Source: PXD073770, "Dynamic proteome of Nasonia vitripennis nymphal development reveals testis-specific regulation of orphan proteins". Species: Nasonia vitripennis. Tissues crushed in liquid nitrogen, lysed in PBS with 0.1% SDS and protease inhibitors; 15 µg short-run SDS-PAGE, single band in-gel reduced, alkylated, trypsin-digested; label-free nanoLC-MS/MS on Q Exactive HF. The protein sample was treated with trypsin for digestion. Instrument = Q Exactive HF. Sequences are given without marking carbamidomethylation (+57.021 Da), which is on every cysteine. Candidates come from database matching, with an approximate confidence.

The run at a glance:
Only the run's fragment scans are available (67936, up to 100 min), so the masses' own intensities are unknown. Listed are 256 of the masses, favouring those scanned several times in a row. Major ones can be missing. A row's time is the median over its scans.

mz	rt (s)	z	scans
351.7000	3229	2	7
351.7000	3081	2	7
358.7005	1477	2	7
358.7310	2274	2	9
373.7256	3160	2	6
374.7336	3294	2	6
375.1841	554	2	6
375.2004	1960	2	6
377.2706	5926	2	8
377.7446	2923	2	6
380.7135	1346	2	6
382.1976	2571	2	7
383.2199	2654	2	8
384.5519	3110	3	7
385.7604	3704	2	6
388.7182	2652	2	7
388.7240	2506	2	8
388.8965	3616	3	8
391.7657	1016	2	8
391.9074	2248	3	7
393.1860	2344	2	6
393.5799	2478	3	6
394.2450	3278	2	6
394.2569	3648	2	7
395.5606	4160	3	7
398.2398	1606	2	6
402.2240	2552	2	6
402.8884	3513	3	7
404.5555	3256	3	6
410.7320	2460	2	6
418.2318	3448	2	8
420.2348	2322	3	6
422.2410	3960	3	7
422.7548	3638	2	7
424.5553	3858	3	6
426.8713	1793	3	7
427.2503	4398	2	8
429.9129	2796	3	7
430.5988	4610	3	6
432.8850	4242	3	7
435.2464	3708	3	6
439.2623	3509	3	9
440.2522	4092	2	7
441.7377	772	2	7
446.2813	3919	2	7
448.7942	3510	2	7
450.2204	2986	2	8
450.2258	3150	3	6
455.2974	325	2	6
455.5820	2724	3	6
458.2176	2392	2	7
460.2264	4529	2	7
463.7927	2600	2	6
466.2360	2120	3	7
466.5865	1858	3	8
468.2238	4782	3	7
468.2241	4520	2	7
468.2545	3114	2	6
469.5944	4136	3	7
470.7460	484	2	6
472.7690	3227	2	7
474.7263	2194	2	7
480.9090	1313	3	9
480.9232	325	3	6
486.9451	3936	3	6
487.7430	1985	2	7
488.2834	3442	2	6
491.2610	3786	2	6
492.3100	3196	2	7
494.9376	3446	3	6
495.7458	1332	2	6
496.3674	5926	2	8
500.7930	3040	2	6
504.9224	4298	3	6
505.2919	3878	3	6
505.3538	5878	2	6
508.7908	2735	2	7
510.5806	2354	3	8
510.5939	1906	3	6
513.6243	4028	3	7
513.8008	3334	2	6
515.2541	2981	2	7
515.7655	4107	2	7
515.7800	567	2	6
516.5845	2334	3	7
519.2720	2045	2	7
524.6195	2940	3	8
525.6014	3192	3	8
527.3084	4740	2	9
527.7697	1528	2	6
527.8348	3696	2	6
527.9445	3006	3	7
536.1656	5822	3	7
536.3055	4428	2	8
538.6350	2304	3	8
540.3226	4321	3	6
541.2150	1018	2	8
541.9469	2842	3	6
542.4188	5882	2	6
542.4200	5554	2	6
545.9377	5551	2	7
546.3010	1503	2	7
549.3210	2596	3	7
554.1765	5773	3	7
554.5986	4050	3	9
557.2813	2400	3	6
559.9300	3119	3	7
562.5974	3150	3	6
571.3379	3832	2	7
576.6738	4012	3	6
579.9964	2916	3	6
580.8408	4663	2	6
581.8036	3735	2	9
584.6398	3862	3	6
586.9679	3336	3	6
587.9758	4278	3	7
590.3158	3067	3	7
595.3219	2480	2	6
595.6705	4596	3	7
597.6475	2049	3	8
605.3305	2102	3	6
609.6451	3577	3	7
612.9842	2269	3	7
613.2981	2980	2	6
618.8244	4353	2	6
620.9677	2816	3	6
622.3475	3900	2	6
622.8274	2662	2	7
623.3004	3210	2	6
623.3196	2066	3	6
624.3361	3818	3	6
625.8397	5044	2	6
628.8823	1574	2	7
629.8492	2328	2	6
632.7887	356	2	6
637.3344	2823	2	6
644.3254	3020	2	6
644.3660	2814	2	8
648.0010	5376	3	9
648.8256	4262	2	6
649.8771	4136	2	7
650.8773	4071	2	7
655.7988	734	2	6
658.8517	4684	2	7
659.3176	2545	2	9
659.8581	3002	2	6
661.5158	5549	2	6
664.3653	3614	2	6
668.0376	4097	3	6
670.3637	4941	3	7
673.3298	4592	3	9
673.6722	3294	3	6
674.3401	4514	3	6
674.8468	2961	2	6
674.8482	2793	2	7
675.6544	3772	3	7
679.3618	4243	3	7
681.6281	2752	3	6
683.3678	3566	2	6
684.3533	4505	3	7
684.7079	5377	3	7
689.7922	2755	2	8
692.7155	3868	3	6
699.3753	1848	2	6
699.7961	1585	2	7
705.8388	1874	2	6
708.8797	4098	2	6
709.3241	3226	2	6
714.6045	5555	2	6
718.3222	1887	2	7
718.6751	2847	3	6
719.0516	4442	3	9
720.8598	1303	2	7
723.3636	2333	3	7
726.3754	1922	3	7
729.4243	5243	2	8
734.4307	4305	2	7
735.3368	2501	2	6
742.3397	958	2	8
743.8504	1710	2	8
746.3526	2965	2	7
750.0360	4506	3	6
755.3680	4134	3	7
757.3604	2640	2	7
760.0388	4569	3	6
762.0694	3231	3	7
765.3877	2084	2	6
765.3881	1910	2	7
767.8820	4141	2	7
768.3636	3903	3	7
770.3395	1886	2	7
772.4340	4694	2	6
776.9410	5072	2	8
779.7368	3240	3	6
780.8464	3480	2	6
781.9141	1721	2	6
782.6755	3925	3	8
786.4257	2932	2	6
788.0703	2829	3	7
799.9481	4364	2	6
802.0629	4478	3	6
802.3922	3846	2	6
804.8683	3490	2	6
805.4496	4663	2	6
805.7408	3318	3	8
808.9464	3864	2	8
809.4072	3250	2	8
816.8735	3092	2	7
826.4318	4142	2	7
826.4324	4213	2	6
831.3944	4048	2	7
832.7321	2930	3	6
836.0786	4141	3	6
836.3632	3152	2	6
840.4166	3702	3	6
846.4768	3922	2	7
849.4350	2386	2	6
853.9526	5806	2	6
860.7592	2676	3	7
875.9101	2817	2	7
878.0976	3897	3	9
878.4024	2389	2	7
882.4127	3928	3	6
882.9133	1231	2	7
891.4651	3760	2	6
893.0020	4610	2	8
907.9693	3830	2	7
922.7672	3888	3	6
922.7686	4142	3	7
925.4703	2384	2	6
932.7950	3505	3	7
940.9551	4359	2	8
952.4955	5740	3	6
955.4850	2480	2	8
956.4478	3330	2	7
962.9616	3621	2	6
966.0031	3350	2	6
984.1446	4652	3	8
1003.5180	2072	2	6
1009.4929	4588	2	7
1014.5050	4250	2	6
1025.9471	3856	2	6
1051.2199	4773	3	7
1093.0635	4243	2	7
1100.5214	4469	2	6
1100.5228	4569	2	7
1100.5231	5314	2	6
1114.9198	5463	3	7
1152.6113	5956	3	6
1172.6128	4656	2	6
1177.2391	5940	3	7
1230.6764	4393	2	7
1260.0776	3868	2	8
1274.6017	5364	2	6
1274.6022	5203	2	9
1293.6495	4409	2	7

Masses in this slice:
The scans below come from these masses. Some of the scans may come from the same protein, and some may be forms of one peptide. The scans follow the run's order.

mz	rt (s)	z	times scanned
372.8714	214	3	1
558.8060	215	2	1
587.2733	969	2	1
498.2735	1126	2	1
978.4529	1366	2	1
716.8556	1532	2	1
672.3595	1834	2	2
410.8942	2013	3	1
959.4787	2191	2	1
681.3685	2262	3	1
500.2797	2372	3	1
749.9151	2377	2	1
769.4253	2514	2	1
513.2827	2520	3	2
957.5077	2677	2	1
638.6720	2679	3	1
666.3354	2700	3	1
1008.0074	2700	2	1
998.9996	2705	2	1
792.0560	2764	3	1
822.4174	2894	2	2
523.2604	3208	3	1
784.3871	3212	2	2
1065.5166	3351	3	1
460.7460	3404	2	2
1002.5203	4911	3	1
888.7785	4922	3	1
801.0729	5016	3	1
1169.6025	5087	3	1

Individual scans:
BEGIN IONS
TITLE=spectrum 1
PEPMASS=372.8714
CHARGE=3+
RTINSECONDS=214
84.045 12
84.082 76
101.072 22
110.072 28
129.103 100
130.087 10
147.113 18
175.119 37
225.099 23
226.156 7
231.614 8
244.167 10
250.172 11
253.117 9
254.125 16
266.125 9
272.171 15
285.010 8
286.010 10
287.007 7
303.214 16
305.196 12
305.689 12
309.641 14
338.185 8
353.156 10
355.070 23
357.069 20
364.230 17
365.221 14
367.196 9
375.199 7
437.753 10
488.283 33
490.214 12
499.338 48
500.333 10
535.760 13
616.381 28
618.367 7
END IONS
Peak annotations: {"y1 +R": 175.12, "y2 +K": 303.21, "y4 +PV": 499.34, "y4++": 250.17, "b2 +SH": 225.10, "b3 +Q": 353.16, "b4 +H": 490.21, "b5++ +Q": 309.64, "y5-NH3++": 305.69, "precursor-NH3+++": 367.20, "immonium Q-NH3": 84.05, "immonium K-NH3": 84.08, "immonium Q": 101.07, "immonium H": 110.07}
Plausible peptides:
1. SHQHQPVKR [99%]

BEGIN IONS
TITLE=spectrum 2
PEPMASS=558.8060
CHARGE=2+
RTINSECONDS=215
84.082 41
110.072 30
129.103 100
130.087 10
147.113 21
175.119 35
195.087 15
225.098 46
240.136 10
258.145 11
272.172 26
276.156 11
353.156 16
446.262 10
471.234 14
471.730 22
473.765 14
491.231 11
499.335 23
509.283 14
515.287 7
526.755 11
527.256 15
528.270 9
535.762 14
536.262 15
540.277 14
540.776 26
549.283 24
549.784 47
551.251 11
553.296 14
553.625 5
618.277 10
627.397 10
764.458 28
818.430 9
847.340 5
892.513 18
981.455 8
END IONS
The same neutral mass as scan 1, in a different charge state and at about the same time. Shared peaks include scan 1's b2, b3, y1 and y4.
Peak annotations: {"y1 +R": 175.12, "y4 +PVK": 499.34, "y5 +Q": 627.40, "y6 +H": 764.46, "y7 +Q": 892.51, "y8++ +H": 515.29, "b2 +SH": 225.10, "b3 +Q": 353.16, "b5 +HQ": 618.28, "immonium K-NH3": 84.08, "immonium H": 110.07}
Plausible peptides:
1. SHQHQPVKR [99%]

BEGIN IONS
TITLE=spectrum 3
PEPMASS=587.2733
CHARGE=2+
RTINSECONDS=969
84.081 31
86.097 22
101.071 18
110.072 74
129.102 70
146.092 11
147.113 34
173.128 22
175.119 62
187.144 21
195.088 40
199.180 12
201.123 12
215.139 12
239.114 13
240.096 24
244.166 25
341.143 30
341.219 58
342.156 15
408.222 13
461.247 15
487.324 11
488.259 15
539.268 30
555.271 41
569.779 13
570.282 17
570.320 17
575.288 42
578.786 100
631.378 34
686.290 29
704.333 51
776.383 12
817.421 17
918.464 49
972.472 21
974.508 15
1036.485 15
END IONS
Peak annotations: {"y1 +K": 147.11, "y2 +P": 244.17, "y3 +P": 341.22, "y4 +M[Oxidation]": 488.26, "y9": 1036.49, "b2 +HG": 195.09, "b3 +F": 342.16, "b6 +TQD": 686.29, "y1-H2O": 129.10, "precursor-CH4SO++": 555.27, "immonium K-NH3": 84.08, "immonium Q": 101.07, "immonium H": 110.07}
Plausible peptides:
1. HGFTQDM[Oxidation]PPK [99%]
Likely interfering peptide: QQTLENGATGR (2+, m/z 587.79): y1 175.12, y5 461.25, y6 575.29, y7 704.33, y8 817.42, y9 918.46

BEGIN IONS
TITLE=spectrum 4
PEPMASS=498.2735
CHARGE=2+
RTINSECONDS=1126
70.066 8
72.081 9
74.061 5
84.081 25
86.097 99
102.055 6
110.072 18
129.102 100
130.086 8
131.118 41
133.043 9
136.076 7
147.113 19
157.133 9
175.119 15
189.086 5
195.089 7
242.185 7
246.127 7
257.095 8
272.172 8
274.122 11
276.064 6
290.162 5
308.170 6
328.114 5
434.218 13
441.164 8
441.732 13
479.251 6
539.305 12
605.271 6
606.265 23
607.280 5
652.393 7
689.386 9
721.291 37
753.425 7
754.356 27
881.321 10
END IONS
Peak annotations: {"y1 +K": 147.11, "y6": 754.36, "y7++ +K": 441.73, "b2 +LK": 242.19, "y1-H2O": 129.10, "y1-NH3": 130.09, "immonium K-NH3": 84.08, "immonium L/I": 86.10, "immonium E": 102.06, "immonium Y": 136.08}
Plausible peptides:
1. LKSDLYEK [90%]
Likely interfering peptide: LCDGDVCR (2+, m/z 497.71): y1 175.12, b2 274.12, y3 434.22, y5 606.27, y6 721.29, y7 881.32

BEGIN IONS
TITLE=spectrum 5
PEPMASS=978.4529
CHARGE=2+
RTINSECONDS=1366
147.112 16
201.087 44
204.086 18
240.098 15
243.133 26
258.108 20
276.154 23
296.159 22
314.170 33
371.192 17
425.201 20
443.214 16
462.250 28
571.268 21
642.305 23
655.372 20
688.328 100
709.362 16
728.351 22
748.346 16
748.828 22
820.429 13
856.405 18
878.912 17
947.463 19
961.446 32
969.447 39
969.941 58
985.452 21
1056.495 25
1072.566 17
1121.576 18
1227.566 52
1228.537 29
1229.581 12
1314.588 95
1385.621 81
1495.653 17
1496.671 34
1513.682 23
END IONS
Peak annotations: {"y1 +K": 147.11, "y2 +E": 276.15, "y4 +SV": 462.25, "y6 +HE": 728.35, "y7 +Q": 856.41, "y8 +E": 985.45, "y9 +A": 1056.50, "y11 +GN": 1227.57, "y12 +S": 1314.59, "y13 +A": 1385.62, "y14 +Q": 1513.68, "b2 +EA": 201.09, "b3 +L": 314.17, "b4 +E": 443.21, "b5 +Q": 571.27, "b6 +A": 642.31, "b12": 1228.54, "y14-H2O": 1495.65, "y14-NH3": 1496.67, "y14-H2O++": 748.35, "y14-NH3++": 748.83, "b3-H2O": 296.16, "b4-H2O": 425.20, "precursor-H2O++": 969.45, "precursor-NH3++": 969.94, "internal-EQ-H2O": 240.10, "internal-LE": 243.13, "internal-EQ": 258.11, "internal-LEQ": 371.19}
Plausible peptides:
1. EALEQASGNAEQHESVEK [99%]

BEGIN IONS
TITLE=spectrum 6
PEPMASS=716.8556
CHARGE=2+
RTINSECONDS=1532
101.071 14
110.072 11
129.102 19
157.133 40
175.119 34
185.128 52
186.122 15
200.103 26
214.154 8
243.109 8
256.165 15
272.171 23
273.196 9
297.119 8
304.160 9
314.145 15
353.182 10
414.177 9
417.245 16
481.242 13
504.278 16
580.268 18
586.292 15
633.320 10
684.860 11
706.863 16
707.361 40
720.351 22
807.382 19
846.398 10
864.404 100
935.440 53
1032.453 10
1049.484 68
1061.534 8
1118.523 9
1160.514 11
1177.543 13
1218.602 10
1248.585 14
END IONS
Peak annotations: {"y1 +R": 175.12, "y2 +E": 304.16, "y3 +I": 417.25, "y4 +S": 504.28, "y5 +E": 633.32, "y6 +S": 720.35, "y7 +S": 807.38, "y8 +G": 864.40, "y9 +A": 935.44, "y10 +N": 1049.48, "y11 +Q": 1177.54, "y12 +A": 1248.59, "b2 +AL": 185.13, "b3 +A": 256.17, "y8-H2O": 846.40, "y10-NH3": 1032.45, "y11-NH3": 1160.51, "y11-H2O++": 580.27, "b5-NH3": 481.24, "a2": 157.13, "internal-AQ": 200.10, "internal-QN": 243.11, "internal-AQN": 314.15, "immonium Q": 101.07}
Plausible peptides:
1. ALAQNAGSSESIER [99%]

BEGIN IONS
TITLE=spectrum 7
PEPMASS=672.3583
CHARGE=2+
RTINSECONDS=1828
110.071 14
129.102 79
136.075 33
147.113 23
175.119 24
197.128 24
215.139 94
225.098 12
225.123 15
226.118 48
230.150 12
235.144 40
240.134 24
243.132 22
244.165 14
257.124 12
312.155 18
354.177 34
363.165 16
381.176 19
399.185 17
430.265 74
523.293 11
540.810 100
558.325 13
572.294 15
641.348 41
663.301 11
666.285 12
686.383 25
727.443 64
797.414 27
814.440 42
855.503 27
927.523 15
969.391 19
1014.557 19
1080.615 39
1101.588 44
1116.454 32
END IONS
Peak annotations: {"y1 +K": 147.11, "y4 +PSV": 430.27, "y5 +Q": 558.33, "y6 +Q": 686.38, "y7 +Q": 814.44, "y8 +I": 927.52, "y9 +S": 1014.56, "y10 +S": 1101.59, "b2 +EI": 243.13, "y1-H2O": 129.10, "y7-NH3": 797.41, "b2-H2O": 225.12, "b3-H2O": 312.16, "b4-H2O": 399.19, "a2": 215.14, "internal-QQP": 354.18}
Plausible peptides:
1. EISSIQQQPSVK [90%]

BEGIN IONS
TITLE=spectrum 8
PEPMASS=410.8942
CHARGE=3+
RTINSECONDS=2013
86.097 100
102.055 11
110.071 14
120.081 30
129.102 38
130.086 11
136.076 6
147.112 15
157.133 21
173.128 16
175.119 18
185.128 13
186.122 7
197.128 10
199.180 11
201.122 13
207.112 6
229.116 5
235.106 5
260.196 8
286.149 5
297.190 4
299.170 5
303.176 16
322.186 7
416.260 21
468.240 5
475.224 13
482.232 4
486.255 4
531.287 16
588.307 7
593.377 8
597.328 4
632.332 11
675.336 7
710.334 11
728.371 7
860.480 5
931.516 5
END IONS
Peak annotations: {"y1 +R": 175.12, "y2 +Q": 303.18, "y3 +L": 416.26, "y4 +D": 531.29, "y5 +T": 632.33, "y2-NH3": 286.15, "internal-KDLE": 486.26, "immonium L/I": 86.10, "immonium E": 102.06}
Plausible peptides:
1. LKDLETDLQR [98%]

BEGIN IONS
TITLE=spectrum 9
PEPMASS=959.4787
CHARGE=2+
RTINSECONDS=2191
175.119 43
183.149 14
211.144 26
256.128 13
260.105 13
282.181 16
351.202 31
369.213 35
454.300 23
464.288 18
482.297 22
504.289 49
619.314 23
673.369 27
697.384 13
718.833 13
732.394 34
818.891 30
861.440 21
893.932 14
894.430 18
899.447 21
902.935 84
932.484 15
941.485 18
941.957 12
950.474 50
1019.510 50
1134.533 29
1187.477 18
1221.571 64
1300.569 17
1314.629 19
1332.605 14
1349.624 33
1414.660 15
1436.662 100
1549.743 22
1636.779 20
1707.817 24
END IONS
Peak annotations: {"y1 +R": 175.12, "y4 +SNK": 504.29, "y5 +D": 619.31, "y6 +L": 732.39, "y7 +E": 861.44, "y8 +A": 932.48, "y9 +S": 1019.51, "y10 +D": 1134.53, "y11 +S": 1221.57, "y12 +Q": 1349.62, "y13 +S": 1436.66, "y13++": 718.83, "y14 +L": 1549.74, "y15 +S": 1636.78, "y15++": 818.89, "y16 +A": 1707.82, "y17++ +P": 902.94, "b2 +LP": 211.14, "b3 +A": 282.18, "b4 +S": 369.21, "b5 +L": 482.30, "b7 +SQ": 697.38, "b9 +SD": 899.45, "b14": 1414.66, "y12-NH3": 1332.61, "y17-H2O++": 893.93, "y17-NH3++": 894.43, "b4-H2O": 351.20, "b5-H2O": 464.29, "a2": 183.15, "a5": 454.30, "precursor-H2O++": 950.47, "internal-PAS": 256.13}
Plausible peptides:
1. LPASLSQSDSAELDSNKR [99%]

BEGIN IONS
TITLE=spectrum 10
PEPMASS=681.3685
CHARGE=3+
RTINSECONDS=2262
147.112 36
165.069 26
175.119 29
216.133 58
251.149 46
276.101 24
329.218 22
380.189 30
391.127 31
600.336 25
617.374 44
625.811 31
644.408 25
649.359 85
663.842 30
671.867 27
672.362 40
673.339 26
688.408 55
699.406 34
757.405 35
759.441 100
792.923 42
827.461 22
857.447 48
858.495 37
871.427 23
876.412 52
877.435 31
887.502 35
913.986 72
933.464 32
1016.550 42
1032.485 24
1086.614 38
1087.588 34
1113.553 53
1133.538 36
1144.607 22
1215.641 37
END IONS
Peak annotations: {"y1 +K": 147.11, "y5": 617.37, "y6 +A": 688.41, "y7 +A": 759.44, "y8 +Q": 887.50, "y9 +E": 1016.55, "y10 +Q": 1144.61, "y11 +A": 1215.64, "y12++ +Q": 672.36, "y14++ +AV": 757.41, "y15++ +A": 792.92, "y16++ +E": 857.45, "y17++ +L": 913.99, "b2 +SK": 216.13, "b3 +L": 329.22, "b6 +EAA": 600.34, "b7 +V": 699.41, "b8 +Q": 827.46, "y12-NH3++": 663.84}
Plausible peptides:
1. SKLEAAVQAQEQAASQVRK [99%]

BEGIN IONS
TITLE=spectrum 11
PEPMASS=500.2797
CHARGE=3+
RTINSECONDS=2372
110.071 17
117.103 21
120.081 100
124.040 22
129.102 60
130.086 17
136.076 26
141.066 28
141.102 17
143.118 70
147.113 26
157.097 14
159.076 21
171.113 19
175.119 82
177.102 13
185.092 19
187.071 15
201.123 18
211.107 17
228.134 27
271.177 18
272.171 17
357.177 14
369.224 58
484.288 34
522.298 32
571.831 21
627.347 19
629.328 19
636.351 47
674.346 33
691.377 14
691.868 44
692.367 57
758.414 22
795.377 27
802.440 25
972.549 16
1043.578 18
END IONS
Peak annotations: {"y1 +R": 175.12, "y5": 674.35, "y6 +K": 802.44, "y8 +GL": 972.55, "y9 +A": 1043.58, "y9++": 522.30, "y10++ +V": 571.83, "y11++ +E": 636.35, "b2 +VQ": 228.13, "b3 +E": 357.18, "y11-H2O++": 627.35, "y12-H2O++": 691.38, "y12-NH3++": 691.87, "b2-NH3": 211.11, "y12-NH3++ isotope": 692.37}
Plausible peptides:
1. VQEVAGLKEELQR [99%]

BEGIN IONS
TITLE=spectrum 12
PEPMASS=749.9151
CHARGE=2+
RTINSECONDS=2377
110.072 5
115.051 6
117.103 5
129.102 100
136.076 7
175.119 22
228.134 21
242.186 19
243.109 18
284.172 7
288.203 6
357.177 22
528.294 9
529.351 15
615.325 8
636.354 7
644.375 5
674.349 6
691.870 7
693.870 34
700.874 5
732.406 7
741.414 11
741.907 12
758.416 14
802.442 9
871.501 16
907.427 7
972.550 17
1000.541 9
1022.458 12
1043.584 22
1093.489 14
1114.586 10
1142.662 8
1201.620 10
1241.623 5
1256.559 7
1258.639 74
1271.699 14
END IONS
The same neutral mass as scan 11, in a different charge state and at about the same time. Recurring here: that scan's b2, b3, y1, y5, y6, y8, y9 and y11++.
Peak annotations: {"y1 +R": 175.12, "y5": 674.35, "y6 +K": 802.44, "y8 +GL": 972.55, "y9 +A": 1043.58, "y10 +V": 1142.66, "y11 +E": 1271.70, "y11++": 636.35, "b2 +VQ": 228.13, "b3 +E": 357.18, "y12-NH3++": 691.87}
Plausible peptides:
1. VQEVAGLKEELQR [99%]
Likely interfering peptide: GGQYADYESPFHK (2+, m/z 749.83): b2 115.05, b3 243.11, y2 284.17, y4 528.29, y5 615.33, y7 907.43, y8 1022.46, y10 1256.56

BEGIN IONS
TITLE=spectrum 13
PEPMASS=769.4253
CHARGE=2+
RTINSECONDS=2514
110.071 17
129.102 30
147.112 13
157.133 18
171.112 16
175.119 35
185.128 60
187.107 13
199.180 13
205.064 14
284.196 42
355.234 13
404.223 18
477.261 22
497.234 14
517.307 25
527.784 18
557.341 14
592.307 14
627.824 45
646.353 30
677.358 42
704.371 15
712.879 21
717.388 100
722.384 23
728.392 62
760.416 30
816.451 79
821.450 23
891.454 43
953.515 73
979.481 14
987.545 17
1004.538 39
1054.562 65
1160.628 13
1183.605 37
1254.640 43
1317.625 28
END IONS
Peak annotations: {"y1 +R": 175.12, "y3 +TQ": 404.22, "y4 +L": 517.31, "y5 +E": 646.35, "y6 +A": 717.39, "y7 +V": 816.45, "y8 +H": 953.52, "y8++": 477.26, "y9 +T": 1054.56, "y9++": 527.78, "y10 +E": 1183.61, "y10++": 592.31, "y11 +A": 1254.64, "y11++": 627.82, "y12++ +V": 677.36, "y13++ +A": 712.88, "b2 +LA": 185.13, "b3 +V": 284.20, "b4 +A": 355.23, "b7 +ETH": 722.38, "b8 +V": 821.45, "b7-H2O": 704.37, "a2": 157.13, "precursor-H2O++": 760.42, "internal-AV": 171.11, "immonium H": 110.07}
Plausible peptides:
1. LAVAETHVAELTQR [90%]

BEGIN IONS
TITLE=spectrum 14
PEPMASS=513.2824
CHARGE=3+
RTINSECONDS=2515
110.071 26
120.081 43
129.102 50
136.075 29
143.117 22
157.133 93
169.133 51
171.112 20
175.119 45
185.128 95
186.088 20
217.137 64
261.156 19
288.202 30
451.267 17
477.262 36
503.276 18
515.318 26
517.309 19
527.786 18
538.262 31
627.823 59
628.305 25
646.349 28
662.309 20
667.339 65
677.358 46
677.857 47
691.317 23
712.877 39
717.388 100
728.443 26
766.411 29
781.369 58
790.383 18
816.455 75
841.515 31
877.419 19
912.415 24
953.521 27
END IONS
The same neutral mass as scan 13, at another charge and at about the same time. Shared peaks include scan 13's y6, y7, y8, y8++, y9++, y11++, y12++ and y13++.
Peak annotations: {"y1 +R": 175.12, "y4 +LTQ": 517.31, "y5 +E": 646.35, "y6 +A": 717.39, "y7 +V": 816.46, "y8 +H": 953.52, "y8++": 477.26, "y9++ +T": 527.79, "y11++ +AE": 627.82, "y12++ +V": 677.36, "y13++ +A": 712.88, "b2 +LA": 185.13, "a2": 157.13, "internal-AV-CO": 143.12, "internal-AV": 171.11, "immonium H": 110.07, "y12++ isotope": 677.86}
Plausible peptides:
1. LAVAETHVAELTQR [99%]

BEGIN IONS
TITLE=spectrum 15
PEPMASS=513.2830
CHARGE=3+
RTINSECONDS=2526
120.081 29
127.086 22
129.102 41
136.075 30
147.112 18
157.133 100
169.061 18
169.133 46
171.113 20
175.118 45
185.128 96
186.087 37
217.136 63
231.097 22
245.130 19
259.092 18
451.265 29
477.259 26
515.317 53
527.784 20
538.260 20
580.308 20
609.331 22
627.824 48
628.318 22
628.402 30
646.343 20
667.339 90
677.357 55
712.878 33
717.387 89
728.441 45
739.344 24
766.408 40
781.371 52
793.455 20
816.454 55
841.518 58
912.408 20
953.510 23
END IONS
Same precursor as scan 14 and at about the same time. Recurring here: scan 14's y6, y7, y8, y8++, y9++, y11++, y12++ and y13++.
Peak annotations: {"y1 +R": 175.12, "y5": 646.34, "y6 +A": 717.39, "y7 +V": 816.45, "y8 +H": 953.51, "y8++": 477.26, "y9++ +T": 527.78, "y11++ +AE": 627.82, "y12++ +V": 677.36, "y13++ +A": 712.88, "b2 +LA": 185.13, "b12-H2O++": 609.33, "a2": 157.13, "internal-AV": 171.11, "internal-ET": 231.10}
Plausible peptides:
1. LAVAETHVAELTQR [99%]

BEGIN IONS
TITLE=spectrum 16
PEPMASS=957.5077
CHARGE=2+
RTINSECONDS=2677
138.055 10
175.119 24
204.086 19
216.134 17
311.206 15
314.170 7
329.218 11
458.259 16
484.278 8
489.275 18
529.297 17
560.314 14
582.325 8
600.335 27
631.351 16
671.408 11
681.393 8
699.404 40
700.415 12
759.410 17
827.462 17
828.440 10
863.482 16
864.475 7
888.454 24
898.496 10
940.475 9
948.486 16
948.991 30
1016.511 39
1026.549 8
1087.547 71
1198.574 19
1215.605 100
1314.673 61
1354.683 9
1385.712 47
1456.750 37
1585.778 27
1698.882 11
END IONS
Against scan 10, the neutral mass is about 128.08 Da lighter. Recurring here: scan 10's b2, b3, b6, b7 and b8. Shifted by that mass: scan 10's y6 to 560.31 (y5 here), y7 to 631.35 (y6 here), y8 to 759.41 (y7 here), y9 to 888.45 (y8 here), y10 to 1016.51 (y9 here).
Peak annotations: {"y1 +R": 175.12, "y4 +SQV": 489.28, "y5 +A": 560.31, "y6 +A": 631.35, "y7 +Q": 759.41, "y8 +E": 888.45, "y9 +Q": 1016.51, "y10 +A": 1087.55, "y11 +Q": 1215.61, "y12 +V": 1314.67, "y13 +A": 1385.71, "y14 +A": 1456.75, "y15 +E": 1585.78, "y16 +L": 1698.88, "b2 +SK": 216.13, "b3 +L": 329.22, "b4 +E": 458.26, "b5 +A": 529.30, "b6 +A": 600.34, "b7 +V": 699.40, "b8 +Q": 827.46, "b9 +A": 898.50, "b10 +Q": 1026.55, "b13 +EQA": 1354.68, "y11-NH3": 1198.57, "b3-H2O": 311.21, "b6-H2O": 582.33, "b7-H2O": 681.39, "a7": 671.41, "precursor-NH3++": 948.99, "internal-LEA": 314.17}
Plausible peptides:
1. SKLEAAVQAQEQAASQVR [99%]

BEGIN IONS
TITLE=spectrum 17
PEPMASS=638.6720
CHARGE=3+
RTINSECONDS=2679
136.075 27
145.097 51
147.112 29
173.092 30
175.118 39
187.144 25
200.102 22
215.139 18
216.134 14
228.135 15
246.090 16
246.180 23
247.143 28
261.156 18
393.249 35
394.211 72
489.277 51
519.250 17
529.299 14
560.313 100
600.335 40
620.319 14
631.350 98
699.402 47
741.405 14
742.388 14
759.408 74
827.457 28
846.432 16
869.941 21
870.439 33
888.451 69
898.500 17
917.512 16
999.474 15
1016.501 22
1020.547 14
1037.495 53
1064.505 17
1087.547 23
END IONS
Same neutral mass as scan 16, in a different charge state and at about the same time. Shared peaks include scan 16's y1, y4, y5, y6, y7, y8, y9 and y10.
Peak annotations: {"y1 +R": 175.12, "y4 +SQV": 489.28, "y5 +A": 560.31, "y6 +A": 631.35, "y7 +Q": 759.41, "y8 +E": 888.45, "y9 +Q": 1016.50, "y10 +A": 1087.55, "b2 +SK": 216.13, "b5 +LEA": 529.30, "b6 +A": 600.34, "b7 +V": 699.40, "b8 +Q": 827.46, "b9 +A": 898.50, "y7-H2O": 741.41, "y7-NH3": 742.39, "y9-NH3": 999.47, "internal-QA": 200.10, "internal-VQ": 228.14}
Plausible peptides:
1. SKLEAAVQAQEQAASQVR [99%]

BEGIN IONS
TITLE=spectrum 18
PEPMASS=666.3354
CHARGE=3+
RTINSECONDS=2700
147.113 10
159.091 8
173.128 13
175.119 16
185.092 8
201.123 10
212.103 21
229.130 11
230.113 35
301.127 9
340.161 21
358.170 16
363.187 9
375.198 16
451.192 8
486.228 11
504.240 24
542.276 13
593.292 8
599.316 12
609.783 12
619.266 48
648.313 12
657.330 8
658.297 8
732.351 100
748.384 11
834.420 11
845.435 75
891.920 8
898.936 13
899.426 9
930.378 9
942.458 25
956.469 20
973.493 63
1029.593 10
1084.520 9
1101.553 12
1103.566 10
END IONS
Peak annotations: {"y1 +K": 147.11, "y3 +SE": 363.19, "y7": 748.38, "y10 +QNL": 1103.57, "y15++": 834.42, "y16++ +E": 898.94, "y17++ +S": 942.46, "b2 +LS": 201.12, "a2": 173.13}
Plausible peptides:
1. LSEAENHIQNLNSALSEK [90%]
Likely interfering peptide: GATQQILDEAER (2+, m/z 665.83): y1 175.12, b3 230.11, b4 358.17, y3 375.20, b5 486.23, y4 504.24, b6 599.32, y5 619.27, y6 732.35, y7 845.44, b9 956.47, y8 973.49, y9 1101.55

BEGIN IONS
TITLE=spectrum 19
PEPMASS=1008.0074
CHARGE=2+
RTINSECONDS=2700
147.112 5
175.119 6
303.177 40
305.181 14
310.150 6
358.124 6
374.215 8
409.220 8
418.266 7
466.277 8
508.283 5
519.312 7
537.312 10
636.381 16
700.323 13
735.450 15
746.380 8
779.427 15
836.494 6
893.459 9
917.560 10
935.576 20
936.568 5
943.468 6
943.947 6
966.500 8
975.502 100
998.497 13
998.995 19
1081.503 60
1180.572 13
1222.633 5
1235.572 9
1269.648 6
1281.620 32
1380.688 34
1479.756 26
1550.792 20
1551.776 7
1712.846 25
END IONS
Peak annotations: {"y1 +R": 175.12, "y2 +Q": 303.18, "y6": 746.38, "b11": 1269.65, "b15": 1712.85}
Plausible peptides:
1. LQIEQTGLDRDSQLDQR [80%]

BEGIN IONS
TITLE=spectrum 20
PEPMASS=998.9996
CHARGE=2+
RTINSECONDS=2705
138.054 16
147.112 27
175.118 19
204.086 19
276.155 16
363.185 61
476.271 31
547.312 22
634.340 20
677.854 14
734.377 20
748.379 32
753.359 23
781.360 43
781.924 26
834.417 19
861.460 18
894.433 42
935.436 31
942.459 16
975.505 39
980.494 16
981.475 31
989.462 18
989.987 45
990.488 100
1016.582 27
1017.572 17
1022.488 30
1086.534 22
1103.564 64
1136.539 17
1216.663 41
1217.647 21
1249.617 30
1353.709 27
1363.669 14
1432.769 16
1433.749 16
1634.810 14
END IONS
The same neutral mass as scan 18, at another charge and at about the same time. Recurring here: that scan's y1, y3, y7, y10, y15++ and y17++.
Peak annotations: {"y1 +K": 147.11, "y2 +E": 276.16, "y3 +S": 363.19, "y4 +L": 476.27, "y5 +A": 547.31, "y6 +S": 634.34, "y7 +N": 748.38, "y8 +L": 861.46, "y9 +N": 975.51, "y10 +Q": 1103.56, "y11 +I": 1216.66, "y12 +H": 1353.71, "y13++ +N": 734.38, "y15++ +AE": 834.42, "y17++ +SE": 942.46, "b7": 781.36, "b8 +I": 894.43, "b9 +Q": 1022.49, "b10 +N": 1136.54, "b11 +L": 1249.62, "b12 +N": 1363.67, "b15 +SAL": 1634.81, "y10-NH3": 1086.53, "precursor-H2O++": 989.99, "precursor-NH3++": 990.49}
Plausible peptides:
1. LSEAENHIQNLNSALSEK [99%]

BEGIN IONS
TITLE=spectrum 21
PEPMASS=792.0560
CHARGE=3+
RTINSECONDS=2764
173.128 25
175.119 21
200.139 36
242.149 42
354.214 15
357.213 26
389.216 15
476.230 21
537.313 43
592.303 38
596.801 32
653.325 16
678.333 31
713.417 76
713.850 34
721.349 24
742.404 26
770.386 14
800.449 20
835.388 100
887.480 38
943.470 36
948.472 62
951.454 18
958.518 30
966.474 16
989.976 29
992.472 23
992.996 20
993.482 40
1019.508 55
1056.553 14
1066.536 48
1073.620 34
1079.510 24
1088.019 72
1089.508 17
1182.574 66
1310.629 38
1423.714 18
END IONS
Peak annotations: {"y1 +R": 175.12, "y5": 592.30, "y6 +E": 721.35, "y7 +N": 835.39, "y8 +I": 948.47, "y9 +A": 1019.51, "y10 +Y": 1182.57, "y11 +Q": 1310.63, "y12 +L": 1423.71, "y16++": 966.47, "y18++ +NE": 1088.02, "b2 +AK": 200.14, "b8": 951.45, "b8++": 476.23, "b10++ +LQ": 596.80, "b11++ +Y": 678.33, "b12++ +A": 713.85, "b13++ +I": 770.39, "y18-NH3++": 1079.51, "internal-LQ": 242.15}
Plausible peptides:
1. AKNEEIEHLQYAINESQTTR [99%]

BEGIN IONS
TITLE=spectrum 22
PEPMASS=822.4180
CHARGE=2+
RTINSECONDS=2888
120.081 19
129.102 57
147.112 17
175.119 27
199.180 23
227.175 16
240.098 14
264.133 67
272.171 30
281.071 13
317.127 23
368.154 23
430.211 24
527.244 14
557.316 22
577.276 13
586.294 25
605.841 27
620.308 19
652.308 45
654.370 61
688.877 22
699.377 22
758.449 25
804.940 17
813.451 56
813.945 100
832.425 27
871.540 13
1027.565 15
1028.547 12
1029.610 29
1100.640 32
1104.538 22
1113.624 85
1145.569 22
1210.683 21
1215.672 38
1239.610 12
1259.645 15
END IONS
Peak annotations: {"y1 +K": 147.11, "y10": 1145.57, "y1-H2O": 129.10, "b2-H2O": 240.10, "b3-H2O": 368.15, "b6-H2O": 652.31}
Plausible peptides:
1. EQQINGLTQQLDEK [60%]

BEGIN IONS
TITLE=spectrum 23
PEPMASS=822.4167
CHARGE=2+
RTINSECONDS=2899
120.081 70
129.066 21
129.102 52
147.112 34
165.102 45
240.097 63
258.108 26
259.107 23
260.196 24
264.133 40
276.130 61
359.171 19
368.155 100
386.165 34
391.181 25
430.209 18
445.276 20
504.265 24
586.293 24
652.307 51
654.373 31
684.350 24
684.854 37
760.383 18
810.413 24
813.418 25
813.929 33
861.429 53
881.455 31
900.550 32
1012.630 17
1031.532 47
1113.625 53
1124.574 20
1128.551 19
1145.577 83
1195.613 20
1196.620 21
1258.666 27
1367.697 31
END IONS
Peak annotations: {"y1 +K": 147.11, "y3 +DE": 391.18, "y4 +L": 504.27, "y6 +QQ": 760.38, "y7 +T": 861.43, "y9 +GL": 1031.53, "y10 +N": 1145.58, "y11 +I": 1258.67, "b2 +EQ": 258.11, "b3 +Q": 386.17, "y1-H2O": 129.10, "y10-NH3": 1128.55, "y12-H2O++": 684.85, "b2-H2O": 240.10, "b3-H2O": 368.16, "b6-H2O": 652.31}
Plausible peptides:
1. EQQINGLTQQLDEK [99%]
Likely interfering peptide: FQTAADKASFMGQLK (2+, m/z 821.92): y2 260.20, y4 445.28, y7 810.41, y8 881.46, y10 1124.57, y11 1195.61, y13 1367.70

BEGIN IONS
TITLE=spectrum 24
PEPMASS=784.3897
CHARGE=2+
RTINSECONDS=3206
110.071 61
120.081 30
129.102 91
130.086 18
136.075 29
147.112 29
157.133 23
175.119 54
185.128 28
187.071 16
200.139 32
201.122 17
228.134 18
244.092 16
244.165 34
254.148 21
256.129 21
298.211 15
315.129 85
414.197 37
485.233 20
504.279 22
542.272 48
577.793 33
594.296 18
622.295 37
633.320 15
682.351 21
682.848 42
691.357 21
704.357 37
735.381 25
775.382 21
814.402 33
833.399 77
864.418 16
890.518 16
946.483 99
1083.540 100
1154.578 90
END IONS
Peak annotations: {"y1 +R": 175.12, "y4 +LSE": 504.28, "y5 +E": 633.32, "y6 +A": 704.36, "y7 +E": 833.40, "y8 +L": 946.48, "y9 +H": 1083.54, "y9++": 542.27, "y10 +A": 1154.58, "y10++": 577.79, "y12++ +QV": 691.36, "b2 +AD": 187.07, "b3 +Q": 315.13, "b4 +V": 414.20, "b5 +A": 485.23, "b6 +H": 622.30, "b7 +L": 735.38, "b8 +E": 864.42, "y12-H2O++": 682.35, "y12-NH3++": 682.85, "a6": 594.30, "precursor-H2O++": 775.38, "internal-QV-CO": 200.14, "internal-LS": 201.12, "internal-QV": 228.13, "internal-DQ": 244.09, "immonium H": 110.07}
Plausible peptides:
1. ADQVAHLEAELSER [99%]

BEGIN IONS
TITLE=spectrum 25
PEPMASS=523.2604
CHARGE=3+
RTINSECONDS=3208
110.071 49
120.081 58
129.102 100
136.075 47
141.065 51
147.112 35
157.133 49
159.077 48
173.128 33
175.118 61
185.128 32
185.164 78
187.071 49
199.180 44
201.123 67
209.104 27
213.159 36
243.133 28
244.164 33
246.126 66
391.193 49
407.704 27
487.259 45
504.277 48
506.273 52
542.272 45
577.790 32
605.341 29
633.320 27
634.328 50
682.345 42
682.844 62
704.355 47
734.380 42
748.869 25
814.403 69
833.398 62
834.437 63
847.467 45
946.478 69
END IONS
Same neutral mass as scan 24, in a different charge state and at about the same time. Shared peaks include scan 24's y1, y4, y5, y6, y7, y8, y9++ and y10++.
Peak annotations: {"y1 +R": 175.12, "y3 +SE": 391.19, "y4 +L": 504.28, "y5 +E": 633.32, "y6 +A": 704.36, "y7 +E": 833.40, "y8 +L": 946.48, "y9++ +H": 542.27, "y10++ +A": 577.79, "y13++ +DQV": 748.87, "b2 +AD": 187.07, "y12-H2O++": 682.35, "y12-NH3++": 682.84, "a2": 159.08, "immonium H": 110.07}
Plausible peptides:
1. ADQVAHLEAELSER [99%]

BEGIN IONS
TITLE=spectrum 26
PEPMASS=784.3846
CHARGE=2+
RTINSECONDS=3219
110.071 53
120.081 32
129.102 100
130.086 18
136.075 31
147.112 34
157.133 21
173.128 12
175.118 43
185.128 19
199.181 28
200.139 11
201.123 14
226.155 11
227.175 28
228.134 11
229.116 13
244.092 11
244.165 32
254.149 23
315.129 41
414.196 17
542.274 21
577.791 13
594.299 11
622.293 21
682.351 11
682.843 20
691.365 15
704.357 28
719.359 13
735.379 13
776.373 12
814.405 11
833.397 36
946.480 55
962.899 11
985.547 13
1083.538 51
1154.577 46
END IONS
The same neutral mass as scan 25, in a different charge state and at about the same time. The peaks in common include that scan's y1, y6, y7, y8, y9++ and y10++.
Peak annotations: {"y1 +R": 175.12, "y6": 704.36, "y7 +E": 833.40, "y8 +L": 946.48, "y9 +H": 1083.54, "y9++": 542.27, "y10 +A": 1154.58, "y10++": 577.79, "b3 +ADQ": 315.13, "b4 +V": 414.20, "b6 +AH": 622.29, "b7 +L": 735.38, "y12-H2O++": 682.35, "y12-NH3++": 682.84, "a6": 594.30, "internal-LS-CO": 173.13, "internal-QV-CO": 200.14, "internal-LS": 201.12, "internal-QV": 228.13, "internal-DQ": 244.09, "immonium H": 110.07}
Plausible peptides:
1. ADQVAHLEAELSER [90%]

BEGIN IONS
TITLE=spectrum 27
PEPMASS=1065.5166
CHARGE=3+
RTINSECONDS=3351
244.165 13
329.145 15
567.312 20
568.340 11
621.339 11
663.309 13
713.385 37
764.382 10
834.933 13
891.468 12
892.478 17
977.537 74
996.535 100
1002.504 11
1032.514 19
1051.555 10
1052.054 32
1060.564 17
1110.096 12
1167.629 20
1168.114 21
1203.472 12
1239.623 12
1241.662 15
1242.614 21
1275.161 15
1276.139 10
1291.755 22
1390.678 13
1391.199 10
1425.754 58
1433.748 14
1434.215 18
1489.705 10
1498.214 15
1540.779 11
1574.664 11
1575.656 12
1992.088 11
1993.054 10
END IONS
Peak annotations: {"y12": 1241.66, "y12++": 621.34, "y14 +PS": 1425.75, "y14++": 713.39, "y15 +D": 1540.78, "y16++ +Q": 834.93, "y17++ +I": 891.47, "y19 +PL": 1992.09, "y19++": 996.54, "y20++ +Q": 1060.56, "y21++ +V": 1110.10, "y22++ +D": 1167.63, "y24++ +SQ": 1275.16, "y28++": 1498.21, "b3 +AQE": 329.15, "b11": 1203.47, "y20-H2O++": 1051.56, "y20-NH3++": 1052.05, "y28-NH3++": 1489.71, "internal-PLIQD": 567.31}
Plausible peptides:
1. AQESDDSQDVQPLIQDPSPSKSEGPVEIAK [90%]

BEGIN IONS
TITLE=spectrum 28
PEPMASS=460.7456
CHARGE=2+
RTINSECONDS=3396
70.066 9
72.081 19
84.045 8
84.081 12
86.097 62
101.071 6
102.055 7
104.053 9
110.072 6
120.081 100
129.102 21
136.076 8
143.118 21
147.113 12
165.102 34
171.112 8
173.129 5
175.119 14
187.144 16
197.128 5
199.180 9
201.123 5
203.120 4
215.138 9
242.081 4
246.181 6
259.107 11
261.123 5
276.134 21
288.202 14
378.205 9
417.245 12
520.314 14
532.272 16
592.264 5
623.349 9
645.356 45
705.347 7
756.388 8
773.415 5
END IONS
Peak annotations: {"y1 +R": 175.12, "y2 +L": 288.20, "y3 +E": 417.25, "y4 +D": 532.27, "y5 +L": 645.36, "y6 +Q": 773.42, "b2 +FQ": 276.13, "y6-NH3": 756.39, "y6-H2O++": 378.21, "b2-NH3": 259.11, "immonium E-H2O": 84.05, "immonium L/I": 86.10, "immonium Q": 101.07, "immonium E": 102.06, "immonium F": 120.08}
Plausible peptides:
1. FQLDELR [99%]

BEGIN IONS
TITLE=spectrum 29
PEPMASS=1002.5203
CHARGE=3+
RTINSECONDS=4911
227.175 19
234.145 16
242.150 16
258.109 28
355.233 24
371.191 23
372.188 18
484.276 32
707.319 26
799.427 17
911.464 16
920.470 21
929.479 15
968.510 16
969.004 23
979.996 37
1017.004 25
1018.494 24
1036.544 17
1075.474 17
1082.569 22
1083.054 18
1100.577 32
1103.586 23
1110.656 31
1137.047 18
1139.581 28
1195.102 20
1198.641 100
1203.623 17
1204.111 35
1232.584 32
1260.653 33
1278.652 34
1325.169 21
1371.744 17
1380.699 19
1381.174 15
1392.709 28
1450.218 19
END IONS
Peak annotations: {"y2 +SK": 234.15, "y10": 1103.59, "y17++": 968.51, "y20++ +DNI": 1139.58, "y21++ +Q[Deamidated]": 1204.11, "y22++ +L": 1260.65, "y23++ +E": 1325.17, "b2 +II": 227.18, "b3 +Q": 355.23, "b4 +E": 484.28, "y21-H2O++": 1195.10, "y24-NH3++": 1380.70, "internal-IQE": 371.19, "internal-NEK": 372.19, "y17++ isotope": 969.00}
Plausible peptides:
1. IIQELQ[Deamidated]DNINALYNEKAELESQVISK isolated at M+2 [35%]
2. IIQELQDN[Deamidated]INALYNEKAELESQVISK isolated at M+2 [20%]
3. IIQELQDNIN[Deamidated]ALYNEKAELESQVISK isolated at M+2 [20%]
4. IIQELQDNINALYN[Deamidated]EKAELESQVISK isolated at M+2 [15%]

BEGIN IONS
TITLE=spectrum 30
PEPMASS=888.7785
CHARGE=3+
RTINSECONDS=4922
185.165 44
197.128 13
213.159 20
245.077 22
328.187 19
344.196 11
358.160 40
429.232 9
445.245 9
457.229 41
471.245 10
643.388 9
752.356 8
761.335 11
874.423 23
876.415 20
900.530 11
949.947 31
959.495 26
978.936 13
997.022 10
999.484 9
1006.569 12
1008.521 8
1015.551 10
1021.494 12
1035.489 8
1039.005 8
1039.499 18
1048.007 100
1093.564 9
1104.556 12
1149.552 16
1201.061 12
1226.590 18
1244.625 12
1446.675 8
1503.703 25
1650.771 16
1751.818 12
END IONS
Peak annotations: {"y5": 643.39, "y7 +KE": 900.53, "y8 +D": 1015.55, "y10 +ND": 1244.63, "y12 +SD": 1446.68, "y13 +G": 1503.70, "y13++": 752.36, "y14 +F": 1650.77, "y15 +T": 1751.82, "y15++": 876.42, "y16++ +F": 949.95, "y17++ +V": 999.48, "y18++ +P": 1048.01, "y19++ +L": 1104.56, "y21++ +DE": 1226.59, "b2 +VI": 213.16, "b3 +D": 328.19, "b4 +E": 457.23, "y18-H2O++": 1039.01, "y18-NH3++": 1039.50, "a2": 185.17, "a4": 429.23, "internal-PV": 197.13, "internal-DE": 245.08, "internal-PVF": 344.20, "internal-IDE": 358.16, "internal-PVFT": 445.25, "internal-IDEL": 471.25}
Plausible peptides:
1. VIDELPVFTFGSDNDDKELQNLR [99%]

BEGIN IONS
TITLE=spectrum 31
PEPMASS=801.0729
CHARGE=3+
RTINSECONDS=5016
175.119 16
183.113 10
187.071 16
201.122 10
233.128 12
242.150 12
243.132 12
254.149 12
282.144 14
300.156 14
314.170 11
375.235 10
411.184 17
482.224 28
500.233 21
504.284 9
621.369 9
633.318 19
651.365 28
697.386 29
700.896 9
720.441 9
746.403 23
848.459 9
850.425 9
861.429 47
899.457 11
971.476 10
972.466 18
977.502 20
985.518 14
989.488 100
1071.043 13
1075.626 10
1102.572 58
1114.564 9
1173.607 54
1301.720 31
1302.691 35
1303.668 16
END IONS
Peak annotations: {"y1 +R": 175.12, "y7": 848.46, "y8 +H": 985.52, "y9 +E": 1114.56, "y15++": 899.46, "y17++ +GV": 977.50, "a2": 233.13}
Plausible peptides:
1. YPWGVVEVENLEHNDFIALR isolated at M+1 [90%]

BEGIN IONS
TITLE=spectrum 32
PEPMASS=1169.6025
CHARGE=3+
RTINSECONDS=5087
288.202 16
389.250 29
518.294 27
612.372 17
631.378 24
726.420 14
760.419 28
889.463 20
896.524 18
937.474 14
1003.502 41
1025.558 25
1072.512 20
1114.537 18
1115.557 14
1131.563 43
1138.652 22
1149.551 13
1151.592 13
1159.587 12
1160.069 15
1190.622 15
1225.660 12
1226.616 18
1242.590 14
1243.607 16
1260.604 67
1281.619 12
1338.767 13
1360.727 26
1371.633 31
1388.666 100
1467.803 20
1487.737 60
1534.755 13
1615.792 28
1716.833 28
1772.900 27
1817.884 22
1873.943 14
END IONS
Peak annotations: {"y2 +LR": 288.20, "y3 +T": 389.25, "y4 +E": 518.29, "y5 +L": 631.38, "y6 +E": 760.42, "y7 +E": 889.46, "y8 +N": 1003.50, "y9 +Q": 1131.56, "y10 +E": 1260.60, "y11 +Q": 1388.67, "y12 +V": 1487.74, "y13 +Q": 1615.79, "y14 +T": 1716.83, "y15 +T": 1817.88, "b6": 612.37, "b7 +N": 726.42, "b9 +GL": 896.52, "b10 +E": 1025.56, "b11 +L": 1138.65, "b13 +SI": 1338.77, "b14 +E": 1467.80, "y9-NH3": 1114.54, "y10-H2O": 1242.59, "y11-NH3": 1371.63}
Plausible peptides:
1. GLVDKVNGLELSIEGYTTQVQEQNEELETLR isolated at M+2 [99%]

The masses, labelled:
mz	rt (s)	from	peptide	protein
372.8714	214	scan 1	SHQHQPVKR	Uncharacterized protein (A0A7M7IX55)
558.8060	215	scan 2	SHQHQPVKR	Uncharacterized protein (A0A7M7IX55)
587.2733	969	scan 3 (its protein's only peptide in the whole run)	HGFTQDM[Oxidation]PPK	NADH dehydrogenase [ubiquinone] 1 alpha subcomplex subunit 13 (A0A7M6W8F6) (rests on one peptide)
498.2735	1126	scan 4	LKSDLYEK	Uncharacterized protein (A0A7M7IX55)
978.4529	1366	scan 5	EALEQASGNAEQHESVEK	Uncharacterized protein (A0A7M7IX55)
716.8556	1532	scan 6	ALAQNAGSSESIER	Uncharacterized protein (A0A7M7IX55)
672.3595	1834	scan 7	EISSIQQQPSVK	Uncharacterized protein (A0A7M7IX55)
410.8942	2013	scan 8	LKDLETDLQR	Septin-type G domain-containing protein (A0A7M7QZ50)
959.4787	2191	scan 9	LPASLSQSDSAELDSNKR	Septin-type G domain-containing protein (A0A7M7QZ50)
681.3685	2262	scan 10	SKLEAAVQAQEQAASQVRK	Uncharacterized protein (A0A7M7IX55)
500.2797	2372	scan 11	VQEVAGLKEELQR	Uncharacterized protein (A0A7M7IX55)
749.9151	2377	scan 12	VQEVAGLKEELQR	Uncharacterized protein (A0A7M7IX55)
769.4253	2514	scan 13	LAVAETHVAELTQR	Uncharacterized protein (A0A7M7IX55)
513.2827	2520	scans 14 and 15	LAVAETHVAELTQR	Uncharacterized protein (A0A7M7IX55)
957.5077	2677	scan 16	SKLEAAVQAQEQAASQVR	Uncharacterized protein (A0A7M7IX55)
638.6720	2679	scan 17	SKLEAAVQAQEQAASQVR	Uncharacterized protein (A0A7M7IX55)
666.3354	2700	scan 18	LSEAENHIQNLNSALSEK	Uncharacterized protein (A0A7M7IX55)
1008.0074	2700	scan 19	LQIEQTGLDRDSQLDQR (uncertain)	Uncharacterized protein (A0A7M7IX55), if the peptide is right
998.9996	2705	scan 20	LSEAENHIQNLNSALSEK	Uncharacterized protein (A0A7M7IX55)
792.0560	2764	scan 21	AKNEEIEHLQYAINESQTTR	Uncharacterized protein (A0A7M7IX55)
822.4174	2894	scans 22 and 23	EQQINGLTQQLDEK	Uncharacterized protein (A0A7M7IX55)
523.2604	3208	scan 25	ADQVAHLEAELSER	Uncharacterized protein (A0A7M7IX55)
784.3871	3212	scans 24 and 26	ADQVAHLEAELSER	Uncharacterized protein (A0A7M7IX55)
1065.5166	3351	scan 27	AQESDDSQDVQPLIQDPSPSKSEGPVEIAK	Uncharacterized protein (A0A7M7IX55)
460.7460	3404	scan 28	FQLDELR	Uncharacterized protein (A0A7M7IX55)
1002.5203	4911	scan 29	IIQELQ[Deamidated]DNINALYNEKAELESQVISK isolated at M+2 (uncertain)	Uncharacterized protein (A0A7M7IX55)
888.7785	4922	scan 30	VIDELPVFTFGSDNDDKELQNLR	Uncharacterized protein (A0A7M7IX55)
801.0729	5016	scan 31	YPWGVVEVENLEHNDFIALR isolated at M+1	Septin-type G domain-containing protein (A0A7M7QZ50)
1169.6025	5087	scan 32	GLVDKVNGLELSIEGYTTQVQEQNEELETLR isolated at M+2	Uncharacterized protein (A0A7M7IX55)

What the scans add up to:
- Scans 1, 2, 4, 5, 6, 7, 10, 11, 12, 13, 14, 15, 16, 17, 18, 20, 21, 23, 24, 25, 26, 27, 28, 29, 30 and 32: 18 peptides of Uncharacterized protein (A0A7M7IX55). These scans cover residues 2473-2485, 2541-2571, 2619-2650, 2680-2733, 2738-2783, 2792-2807, 2845-2870, 2981-2994, 3048-3061, 3174-3203 and 3216-3229 of its 3258 residues. Scans 19 and 22 may belong here too.
- Scans 8, 9 and 31: 3 peptides of Septin-type G domain-containing protein (A0A7M7QZ50). These scans cover residues 206-223, 498-517 and 599-608 of its 713 residues.